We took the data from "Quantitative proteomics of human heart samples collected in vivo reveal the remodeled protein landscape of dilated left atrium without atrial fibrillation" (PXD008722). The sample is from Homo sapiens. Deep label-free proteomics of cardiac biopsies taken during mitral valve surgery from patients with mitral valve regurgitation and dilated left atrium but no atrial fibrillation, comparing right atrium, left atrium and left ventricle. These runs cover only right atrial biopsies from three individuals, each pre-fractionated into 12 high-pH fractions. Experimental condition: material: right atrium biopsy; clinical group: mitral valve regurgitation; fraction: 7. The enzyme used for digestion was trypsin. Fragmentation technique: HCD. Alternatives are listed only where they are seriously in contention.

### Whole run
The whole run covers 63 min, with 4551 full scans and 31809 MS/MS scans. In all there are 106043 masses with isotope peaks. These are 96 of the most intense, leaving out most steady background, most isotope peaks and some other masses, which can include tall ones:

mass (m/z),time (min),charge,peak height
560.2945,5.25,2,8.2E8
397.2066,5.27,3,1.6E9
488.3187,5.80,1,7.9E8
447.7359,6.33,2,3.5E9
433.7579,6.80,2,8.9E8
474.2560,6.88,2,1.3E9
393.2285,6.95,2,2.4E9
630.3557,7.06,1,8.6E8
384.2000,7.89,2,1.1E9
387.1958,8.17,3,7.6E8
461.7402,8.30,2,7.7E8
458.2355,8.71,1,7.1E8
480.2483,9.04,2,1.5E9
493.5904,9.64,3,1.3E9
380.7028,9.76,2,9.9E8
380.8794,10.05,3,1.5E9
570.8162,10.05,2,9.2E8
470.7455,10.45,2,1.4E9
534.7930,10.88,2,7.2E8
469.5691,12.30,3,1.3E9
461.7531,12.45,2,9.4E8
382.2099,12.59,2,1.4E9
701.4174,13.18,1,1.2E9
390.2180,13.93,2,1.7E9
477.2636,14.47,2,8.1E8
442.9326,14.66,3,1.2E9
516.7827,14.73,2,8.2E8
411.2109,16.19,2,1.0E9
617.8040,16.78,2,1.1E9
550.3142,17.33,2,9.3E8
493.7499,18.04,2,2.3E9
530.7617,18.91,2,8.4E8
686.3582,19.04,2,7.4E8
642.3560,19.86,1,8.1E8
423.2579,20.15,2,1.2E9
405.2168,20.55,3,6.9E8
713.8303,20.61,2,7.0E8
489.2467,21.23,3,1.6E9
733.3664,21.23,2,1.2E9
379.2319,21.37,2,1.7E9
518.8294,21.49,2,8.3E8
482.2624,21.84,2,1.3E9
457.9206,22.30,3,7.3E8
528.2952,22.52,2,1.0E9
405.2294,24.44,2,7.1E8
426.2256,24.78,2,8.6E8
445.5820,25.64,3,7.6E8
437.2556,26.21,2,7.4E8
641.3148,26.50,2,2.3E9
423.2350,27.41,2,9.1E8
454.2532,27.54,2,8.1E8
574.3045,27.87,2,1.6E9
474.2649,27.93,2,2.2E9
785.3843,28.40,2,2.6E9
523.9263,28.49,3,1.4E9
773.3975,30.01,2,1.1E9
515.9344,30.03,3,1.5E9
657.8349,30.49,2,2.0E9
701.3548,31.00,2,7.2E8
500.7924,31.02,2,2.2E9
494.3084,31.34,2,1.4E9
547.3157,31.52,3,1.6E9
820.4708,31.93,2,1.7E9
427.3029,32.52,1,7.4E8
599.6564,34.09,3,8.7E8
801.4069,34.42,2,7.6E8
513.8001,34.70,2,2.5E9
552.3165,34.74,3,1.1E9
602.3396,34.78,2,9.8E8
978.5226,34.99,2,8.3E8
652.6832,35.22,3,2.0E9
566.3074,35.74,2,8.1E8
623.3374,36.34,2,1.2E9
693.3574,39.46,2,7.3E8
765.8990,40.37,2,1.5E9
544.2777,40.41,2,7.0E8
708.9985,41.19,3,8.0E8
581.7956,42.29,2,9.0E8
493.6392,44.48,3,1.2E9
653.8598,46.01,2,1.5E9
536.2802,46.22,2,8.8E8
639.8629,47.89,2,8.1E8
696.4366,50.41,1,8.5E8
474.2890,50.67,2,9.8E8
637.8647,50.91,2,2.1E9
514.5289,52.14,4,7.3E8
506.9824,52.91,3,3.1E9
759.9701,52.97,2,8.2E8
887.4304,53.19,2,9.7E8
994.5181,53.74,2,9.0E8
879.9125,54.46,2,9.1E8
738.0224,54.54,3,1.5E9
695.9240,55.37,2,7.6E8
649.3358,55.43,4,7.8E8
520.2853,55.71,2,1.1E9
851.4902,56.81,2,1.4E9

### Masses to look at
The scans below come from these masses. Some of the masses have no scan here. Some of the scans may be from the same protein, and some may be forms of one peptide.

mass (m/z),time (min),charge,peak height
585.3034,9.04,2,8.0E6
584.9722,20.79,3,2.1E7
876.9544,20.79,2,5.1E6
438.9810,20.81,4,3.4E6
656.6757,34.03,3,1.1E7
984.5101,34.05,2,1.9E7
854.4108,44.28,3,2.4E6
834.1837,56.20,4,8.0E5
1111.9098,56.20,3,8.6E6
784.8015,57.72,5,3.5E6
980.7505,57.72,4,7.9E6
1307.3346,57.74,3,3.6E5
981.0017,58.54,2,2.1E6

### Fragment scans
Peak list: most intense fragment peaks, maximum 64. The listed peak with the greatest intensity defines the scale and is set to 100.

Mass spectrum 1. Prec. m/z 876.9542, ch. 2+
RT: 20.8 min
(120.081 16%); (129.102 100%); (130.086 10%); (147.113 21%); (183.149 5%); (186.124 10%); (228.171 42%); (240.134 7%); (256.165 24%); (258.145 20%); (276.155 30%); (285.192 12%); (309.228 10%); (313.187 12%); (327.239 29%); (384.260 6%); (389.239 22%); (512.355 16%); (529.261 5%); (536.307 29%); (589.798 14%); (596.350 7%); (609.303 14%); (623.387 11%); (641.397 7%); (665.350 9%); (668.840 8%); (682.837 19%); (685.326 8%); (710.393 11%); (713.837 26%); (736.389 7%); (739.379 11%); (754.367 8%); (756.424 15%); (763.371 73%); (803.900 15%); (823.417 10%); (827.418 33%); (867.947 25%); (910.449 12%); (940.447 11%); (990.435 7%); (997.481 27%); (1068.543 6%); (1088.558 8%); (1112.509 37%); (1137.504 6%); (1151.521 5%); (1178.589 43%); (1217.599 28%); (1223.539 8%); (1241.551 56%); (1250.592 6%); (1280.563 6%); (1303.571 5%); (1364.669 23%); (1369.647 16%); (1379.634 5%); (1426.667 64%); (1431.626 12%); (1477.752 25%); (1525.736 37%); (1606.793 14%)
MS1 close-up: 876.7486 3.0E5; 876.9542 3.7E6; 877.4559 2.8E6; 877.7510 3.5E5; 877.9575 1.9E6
Proposed peptides:
- VKVGKEDSSSAEFLEK | 99%
Fragment annotation: 120.081 imm(F) | 129.102 y1-H2O | 130.086 y1-NH3 | 147.113 y1 | 186.124 int. GK | 228.171 b2 | 258.145 y2-H2O | 276.155 y2 | 285.192 int. KVG | 309.228 b3-H2O | 327.239 b3 | 384.260 b4 | 389.239 y3 | 512.355 b5 | 536.307 y4 | 609.303 b12²⁺ | 623.387 b6-H2O | 641.397 b6 | 665.350 y5 | 682.837 b13²⁺ | 685.326 y12²⁺ | 713.837 y13²⁺ | 736.389 y6 | 739.379 b14²⁺ | 754.367 y14-H2O²⁺ | 756.424 b7 | 763.371 y14²⁺ | 803.900 b15²⁺ | 823.417 y7 | 827.418 y15²⁺ | 867.947 parent-H2O²⁺ | 910.449 y8 | 997.481 y9 | 1088.558 b11 | 1112.509 y10 | 1217.599 b12 | 1223.539 y11-H2O | 1241.551 y11 | 1364.669 b13 | 1369.647 y12 | 1426.667 y13 | 1477.752 b14 | 1525.736 y14 | 1606.793 b15

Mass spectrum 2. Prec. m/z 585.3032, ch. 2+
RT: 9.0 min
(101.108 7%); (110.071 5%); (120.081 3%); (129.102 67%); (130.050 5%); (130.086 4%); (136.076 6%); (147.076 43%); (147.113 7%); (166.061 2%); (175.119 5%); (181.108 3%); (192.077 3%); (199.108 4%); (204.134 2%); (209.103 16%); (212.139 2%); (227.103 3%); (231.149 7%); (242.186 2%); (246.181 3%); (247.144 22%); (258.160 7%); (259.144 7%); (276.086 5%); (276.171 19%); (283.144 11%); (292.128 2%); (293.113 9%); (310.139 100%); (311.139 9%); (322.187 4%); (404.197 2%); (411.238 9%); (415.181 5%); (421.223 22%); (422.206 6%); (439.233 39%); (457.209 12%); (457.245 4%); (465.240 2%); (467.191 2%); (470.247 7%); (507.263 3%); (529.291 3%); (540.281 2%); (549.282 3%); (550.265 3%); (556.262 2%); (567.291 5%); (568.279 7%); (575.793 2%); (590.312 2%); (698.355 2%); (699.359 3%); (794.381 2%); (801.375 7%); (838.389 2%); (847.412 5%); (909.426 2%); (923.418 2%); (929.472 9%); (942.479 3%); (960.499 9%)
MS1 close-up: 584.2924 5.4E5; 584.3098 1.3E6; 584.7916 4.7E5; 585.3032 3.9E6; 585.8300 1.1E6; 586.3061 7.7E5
Proposed peptides: not identified

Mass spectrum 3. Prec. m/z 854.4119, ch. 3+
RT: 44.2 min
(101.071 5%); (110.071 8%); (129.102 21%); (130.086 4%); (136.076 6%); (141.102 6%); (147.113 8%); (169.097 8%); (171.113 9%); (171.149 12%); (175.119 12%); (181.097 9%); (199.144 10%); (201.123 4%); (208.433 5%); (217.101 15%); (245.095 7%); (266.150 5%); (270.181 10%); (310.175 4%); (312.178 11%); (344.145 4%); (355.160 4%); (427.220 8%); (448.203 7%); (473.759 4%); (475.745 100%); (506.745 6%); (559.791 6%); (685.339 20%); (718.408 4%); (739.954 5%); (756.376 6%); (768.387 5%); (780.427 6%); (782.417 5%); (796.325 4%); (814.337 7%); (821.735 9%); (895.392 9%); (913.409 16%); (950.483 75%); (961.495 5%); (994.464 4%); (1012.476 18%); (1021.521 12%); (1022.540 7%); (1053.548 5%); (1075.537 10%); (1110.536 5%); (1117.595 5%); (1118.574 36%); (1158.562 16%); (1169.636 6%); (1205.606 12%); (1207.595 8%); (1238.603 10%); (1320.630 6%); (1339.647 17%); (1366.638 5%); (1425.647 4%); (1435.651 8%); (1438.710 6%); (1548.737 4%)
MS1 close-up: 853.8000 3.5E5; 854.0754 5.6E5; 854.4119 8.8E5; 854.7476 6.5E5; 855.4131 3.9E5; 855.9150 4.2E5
Proposed peptides:
- M(ox)PPGAEAGSVVLDDSPAPPAPFEHR isolated at M+1 | 95%
Fragment annotation: 110.071 imm(H) | 141.102 int. PA-CO | 169.097 int. PA | 171.149 int. VV-CO | 175.119 y1 | 181.097 b2-CH4SO | 199.144 int. VV | 217.101 a2 | 245.095 b2 | 266.150 int. PAP | 312.178 y2 | 344.145 int. LDD | 355.160 int. PGAE | 427.220 y7²⁺ | 475.745 y8²⁺ | 559.791 y10²⁺ | 685.339 y5 | 756.376 y6 | 796.325 b9-H2O | 814.337 b9 | 895.392 b10-H2O | 913.409 b10 | 950.483 y8 | 994.464 b11-H2O | 1012.476 b11 | 1021.521 y9 | 1118.574 y10 | 1158.562 y23²⁺ | 1205.606 y11 | 1320.630 y12 | 1435.651 y13 | 1548.737 y14

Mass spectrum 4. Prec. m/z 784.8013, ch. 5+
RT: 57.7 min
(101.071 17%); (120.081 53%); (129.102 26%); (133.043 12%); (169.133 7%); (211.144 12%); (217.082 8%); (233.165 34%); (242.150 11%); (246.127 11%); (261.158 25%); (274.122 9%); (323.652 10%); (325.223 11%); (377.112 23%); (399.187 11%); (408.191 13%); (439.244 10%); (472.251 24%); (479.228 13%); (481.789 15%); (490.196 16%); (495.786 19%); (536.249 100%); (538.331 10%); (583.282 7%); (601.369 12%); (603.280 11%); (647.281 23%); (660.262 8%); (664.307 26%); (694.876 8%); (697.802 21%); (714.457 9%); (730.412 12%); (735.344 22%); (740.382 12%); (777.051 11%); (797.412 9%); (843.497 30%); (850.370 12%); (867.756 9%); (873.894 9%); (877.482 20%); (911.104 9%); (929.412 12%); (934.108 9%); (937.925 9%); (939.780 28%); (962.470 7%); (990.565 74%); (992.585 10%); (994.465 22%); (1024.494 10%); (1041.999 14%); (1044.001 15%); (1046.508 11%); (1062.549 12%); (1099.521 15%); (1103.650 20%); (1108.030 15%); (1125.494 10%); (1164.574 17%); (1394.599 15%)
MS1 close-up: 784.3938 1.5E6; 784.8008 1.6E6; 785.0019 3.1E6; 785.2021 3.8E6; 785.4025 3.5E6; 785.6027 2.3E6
Proposed peptides:
- IPVKYLEFISEC(cam)IIQVLQSKHPGDFGADAQGAM(ox)NK | 99%
Fragment annotation: 101.071 imm(Q) | 120.081 imm(F) | 129.102 y1-H2O | 133.043 imm(C(cam)) | 211.144 b2 | 217.082 int. SE | 242.150 int. IQ | 246.127 int. C(cam)I-CO | 261.158 y2 | 274.122 int. C(cam)I | 325.223 int. PVK | 377.112 int. SEC(cam) | 408.191 y3 | 472.251 y5-CH4SO | 479.228 y4 | 490.196 int. ISEC(cam) | 495.786 b8²⁺ | 536.249 y5 | 601.369 b5 | 647.281 y6-NH3 | 664.307 y6 | 697.802 y14²⁺ | 714.457 b6 | 730.412 int. PVKYLE | 735.344 y7 | 740.382 b12²⁺ | 843.497 b7 | 850.370 y8 | 867.756 y24³⁺ | 873.894 y17²⁺ | 929.412 y18-NH3²⁺ | 937.925 y18²⁺ | 939.780 y26³⁺ | 962.470 y19-CH4SO²⁺ | 990.565 b8 | 994.465 y19²⁺ | 1044.001 y20²⁺ | 1062.549 b28³⁺ | 1099.521 y21-NH3²⁺ | 1103.650 b9 | 1108.030 y21²⁺ | 1125.494 y11 | 1164.574 y22²⁺ | 1394.599 y14

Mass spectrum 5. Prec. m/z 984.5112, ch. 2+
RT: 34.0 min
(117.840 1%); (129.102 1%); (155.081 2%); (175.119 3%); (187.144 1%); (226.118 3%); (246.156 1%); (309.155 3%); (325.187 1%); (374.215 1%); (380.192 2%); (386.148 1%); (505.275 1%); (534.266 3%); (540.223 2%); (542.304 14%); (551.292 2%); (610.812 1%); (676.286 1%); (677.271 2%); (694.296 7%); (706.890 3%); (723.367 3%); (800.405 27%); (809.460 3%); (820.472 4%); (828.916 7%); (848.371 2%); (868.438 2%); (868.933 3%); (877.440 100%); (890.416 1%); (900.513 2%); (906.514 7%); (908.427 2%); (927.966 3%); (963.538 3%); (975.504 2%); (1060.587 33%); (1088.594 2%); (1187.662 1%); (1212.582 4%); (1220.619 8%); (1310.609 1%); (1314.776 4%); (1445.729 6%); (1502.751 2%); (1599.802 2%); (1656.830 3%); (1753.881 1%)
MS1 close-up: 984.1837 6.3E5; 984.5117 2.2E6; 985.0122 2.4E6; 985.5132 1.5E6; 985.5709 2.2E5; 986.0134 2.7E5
Proposed peptides:
- LTPGPGPQC(cam)PGPPGLPAQAR | 99%
Fragment annotation: 155.081 int. PG | 175.119 y1 | 187.144 a2 | 226.118 int. PQ | 246.156 y2 | 309.155 int. PGPG | 374.215 y3 | 380.192 int. PGPQ | 386.148 int. PQC(cam) | 505.275 b6-H2O | 534.266 int. PGPGPQ | 540.223 int. PGPQC(cam) | 542.304 y5 | 610.812 y12²⁺ | 723.367 y14²⁺ | 800.405 y16²⁺ | 809.460 y8 | 828.916 y17²⁺ | 868.933 y18-NH3²⁺ | 877.440 y18²⁺ | 890.416 b9-H2O | 906.514 y9 | 908.427 b9 | 927.966 y19²⁺ | 963.538 y10 | 975.504 parent-H2O²⁺ | 1060.587 y11 | 1220.619 y12 | 1445.729 y14 | 1502.751 y15 | 1599.802 y16 | 1656.830 y17 | 1753.881 y18

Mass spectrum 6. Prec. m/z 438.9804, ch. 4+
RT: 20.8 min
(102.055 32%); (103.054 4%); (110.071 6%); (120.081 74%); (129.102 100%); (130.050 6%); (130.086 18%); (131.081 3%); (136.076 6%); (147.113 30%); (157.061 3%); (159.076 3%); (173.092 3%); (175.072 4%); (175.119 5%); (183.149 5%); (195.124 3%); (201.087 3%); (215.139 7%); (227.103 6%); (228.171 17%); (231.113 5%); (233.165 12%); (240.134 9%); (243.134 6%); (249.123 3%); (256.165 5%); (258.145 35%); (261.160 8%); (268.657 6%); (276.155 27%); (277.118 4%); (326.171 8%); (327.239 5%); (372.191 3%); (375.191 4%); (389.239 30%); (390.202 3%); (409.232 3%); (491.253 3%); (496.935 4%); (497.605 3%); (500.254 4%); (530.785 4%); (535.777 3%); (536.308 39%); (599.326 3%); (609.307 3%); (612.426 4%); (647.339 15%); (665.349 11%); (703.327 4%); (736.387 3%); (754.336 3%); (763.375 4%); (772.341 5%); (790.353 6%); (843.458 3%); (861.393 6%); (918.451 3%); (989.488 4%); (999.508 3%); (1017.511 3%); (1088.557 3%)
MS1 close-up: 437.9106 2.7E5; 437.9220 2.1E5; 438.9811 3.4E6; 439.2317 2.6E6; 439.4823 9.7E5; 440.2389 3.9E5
Same neutral mass as scan 1, in a different charge state and at about the same time. Recurring here: that scan's b12²⁺, y1, y2, y3, y4, y5, y6 and y14²⁺.
Proposed peptides:
- VKVGKEDSSSAEFLEK | 99%
Fragment annotation: 102.055 imm(E) | 120.081 imm(F) | 129.102 y1-H2O | 130.086 y1-NH3 | 131.081 int. SA-CO | 147.113 y1 | 157.061 int. SS-H2O | 159.076 int. SA | 173.092 int. AE-CO | 175.072 int. SS | 195.124 y3²⁺ | 201.087 int. AE | 215.139 int. LE-CO | 228.171 b2 | 233.165 int. FL-CO | 243.134 int. LE | 249.123 int. EF-CO | 258.145 y2-H2O | 261.160 int. FL | 268.657 y4²⁺ | 276.155 y2 | 277.118 int. EF | 327.239 b3 | 372.191 int. EFL-H2O | 389.239 y3 | 390.202 int. EFL | 500.254 b10-H2O²⁺ | 535.777 b11-H2O²⁺ | 536.308 y4 | 609.307 b12²⁺ | 647.339 y5-H2O | 665.349 y5 | 736.387 y6 | 763.375 y14²⁺ | 843.458 b8 | 999.508 b10-H2O | 1088.557 b11

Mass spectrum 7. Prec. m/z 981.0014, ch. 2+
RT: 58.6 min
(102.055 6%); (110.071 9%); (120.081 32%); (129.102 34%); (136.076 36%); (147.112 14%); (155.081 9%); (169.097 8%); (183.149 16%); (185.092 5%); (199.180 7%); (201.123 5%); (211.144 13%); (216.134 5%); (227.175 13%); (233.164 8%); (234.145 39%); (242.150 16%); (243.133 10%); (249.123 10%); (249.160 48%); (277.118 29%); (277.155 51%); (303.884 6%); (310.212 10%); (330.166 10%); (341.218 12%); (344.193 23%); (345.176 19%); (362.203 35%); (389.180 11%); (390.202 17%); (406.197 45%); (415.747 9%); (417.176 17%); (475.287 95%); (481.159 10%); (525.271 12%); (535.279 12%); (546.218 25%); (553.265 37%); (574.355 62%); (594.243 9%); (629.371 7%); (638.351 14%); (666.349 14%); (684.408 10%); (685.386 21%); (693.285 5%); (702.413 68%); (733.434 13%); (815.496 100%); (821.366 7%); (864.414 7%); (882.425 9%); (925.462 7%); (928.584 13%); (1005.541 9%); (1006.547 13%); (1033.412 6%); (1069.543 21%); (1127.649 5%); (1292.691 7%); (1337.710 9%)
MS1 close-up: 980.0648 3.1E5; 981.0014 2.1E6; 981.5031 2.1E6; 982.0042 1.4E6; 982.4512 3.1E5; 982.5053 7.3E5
Proposed peptides:
- YLEFISEC(triox)IIQVLQSK | 90%
Fragment annotation: 102.055 imm(E) | 120.081 imm(F) | 129.102 y1-H2O | 136.076 imm(Y) | 147.112 y1 | 199.180 int. II-CO | 201.123 int. IS | 216.134 y2-H2O | 227.175 int. II | 234.145 y2 | 242.150 int. IQ | 243.133 int. LE | 249.123 int. EF-CO | 249.160 a2 | 277.118 int. EF | 277.155 b2 | 330.166 int. ISE | 341.218 int. IQV | 344.193 y3-H2O | 345.176 y3-NH3 | 362.203 y3 | 390.202 int. LEF | 406.197 b3 | 475.287 y4 | 481.159 int. ISEC(triox) | 525.271 a4 | 553.265 b4 | 574.355 y5 | 638.351 a5 | 666.349 b5 | 684.408 y6-H2O | 685.386 y6-NH3 | 702.413 y6 | 815.496 y7 | 864.414 b7-H2O | 882.425 b7 | 928.584 y8 | 1033.412 b8

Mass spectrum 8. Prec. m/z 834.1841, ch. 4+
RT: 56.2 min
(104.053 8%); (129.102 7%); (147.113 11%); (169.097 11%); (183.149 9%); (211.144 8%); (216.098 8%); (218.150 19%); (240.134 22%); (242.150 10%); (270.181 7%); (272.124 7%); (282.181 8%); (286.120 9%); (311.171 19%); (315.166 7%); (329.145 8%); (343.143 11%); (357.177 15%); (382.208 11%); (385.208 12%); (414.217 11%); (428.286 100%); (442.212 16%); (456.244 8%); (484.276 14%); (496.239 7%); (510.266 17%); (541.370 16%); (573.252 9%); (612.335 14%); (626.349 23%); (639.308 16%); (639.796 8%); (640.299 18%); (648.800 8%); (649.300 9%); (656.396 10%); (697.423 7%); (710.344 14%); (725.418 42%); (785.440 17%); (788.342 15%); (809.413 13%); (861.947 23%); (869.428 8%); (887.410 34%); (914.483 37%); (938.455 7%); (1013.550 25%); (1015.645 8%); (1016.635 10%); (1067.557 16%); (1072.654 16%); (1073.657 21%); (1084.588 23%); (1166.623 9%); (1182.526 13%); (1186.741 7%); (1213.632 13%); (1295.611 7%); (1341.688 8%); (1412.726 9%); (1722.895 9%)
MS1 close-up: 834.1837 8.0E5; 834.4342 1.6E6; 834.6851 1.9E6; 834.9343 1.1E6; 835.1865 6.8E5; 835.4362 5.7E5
Proposed peptides:
- IQDVGLVPMGGVMSGAVPAAAAQEAVEEDIPIAK | 99%
Fragment annotation: 104.053 imm(M) | 129.102 y1-H2O | 147.113 y1 | 169.097 int. PA | 183.149 int. IP-CO | 211.144 int. IP | 216.098 int. SGA | 218.150 y2 | 240.134 int. PAA | 242.150 b2 | 270.181 int. VGL | 272.124 int. DVG | 282.181 int. PIA | 286.120 int. PMG | 311.171 int. PAAA | 315.166 int. SGAV | 329.145 int. AQE | 343.143 int. PMGG | 357.177 b3 | 382.208 int. PAAAA | 385.208 int. DVGL | 428.286 y4 | 442.212 int. PMGGV | 456.244 b4 | 496.239 b5-NH3 | 510.266 int. PAAAAQ | 541.370 y5 | 573.252 int. PMGGVM | 626.349 b6 | 656.396 y6 | 697.423 a7 | 725.418 b7 | 785.440 y7 | 861.947 y17²⁺ | 914.483 y8 | 1013.550 y9 | 1067.557 b11 | 1084.588 y10 | 1166.623 b12 | 1213.632 y11 | 1341.688 y12 | 1412.726 y13 | 1722.895 y17

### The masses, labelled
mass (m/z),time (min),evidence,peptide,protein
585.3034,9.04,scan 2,unknown,-
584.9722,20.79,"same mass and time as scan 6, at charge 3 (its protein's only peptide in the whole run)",VKVGKEDSSSAEFLEK,SNX1 (rests on one peptide)
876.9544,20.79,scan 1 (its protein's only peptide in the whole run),VKVGKEDSSSAEFLEK,SNX1 (rests on one peptide)
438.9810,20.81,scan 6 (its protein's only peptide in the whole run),VKVGKEDSSSAEFLEK,SNX1 (rests on one peptide)
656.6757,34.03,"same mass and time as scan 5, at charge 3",LTPGPGPQC(cam)PGPPGLPAQAR,MYLK3
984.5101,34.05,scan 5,LTPGPGPQC(cam)PGPPGLPAQAR,MYLK3
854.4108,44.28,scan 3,M(ox)PPGAEAGSVVLDDSPAPPAPFEHR isolated at M+1,MYLK3
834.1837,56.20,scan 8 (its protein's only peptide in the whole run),IQDVGLVPMGGVMSGAVPAAAAQEAVEEDIPIAK,MRPL12 (rests on one peptide)
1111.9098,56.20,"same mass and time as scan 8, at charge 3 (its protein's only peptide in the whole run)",IQDVGLVPMGGVMSGAVPAAAAQEAVEEDIPIAK,MRPL12 (rests on one peptide)
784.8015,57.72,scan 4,IPVKYLEFISEC(cam)IIQVLQSKHPGDFGADAQGAM(ox)NK,MB
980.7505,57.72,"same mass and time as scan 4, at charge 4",IPVKYLEFISEC(cam)IIQVLQSKHPGDFGADAQGAM(ox)NK,MB
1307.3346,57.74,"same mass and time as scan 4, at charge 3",IPVKYLEFISEC(cam)IIQVLQSKHPGDFGADAQGAM(ox)NK,MB
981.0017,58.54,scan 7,YLEFISEC(triox)IIQVLQSK,MB

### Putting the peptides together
- Scans 3 and 5: 2 peptides of Myosin light chain kinase 3 (MYLK3, Q32MK0). These scans cover residues 304-323 and 476-500 of its 819 residues.
- Scans 4 and 7: 2 peptides of Myoglobin (MB, P02144). These scans cover residues 100-134 of its 154 residues.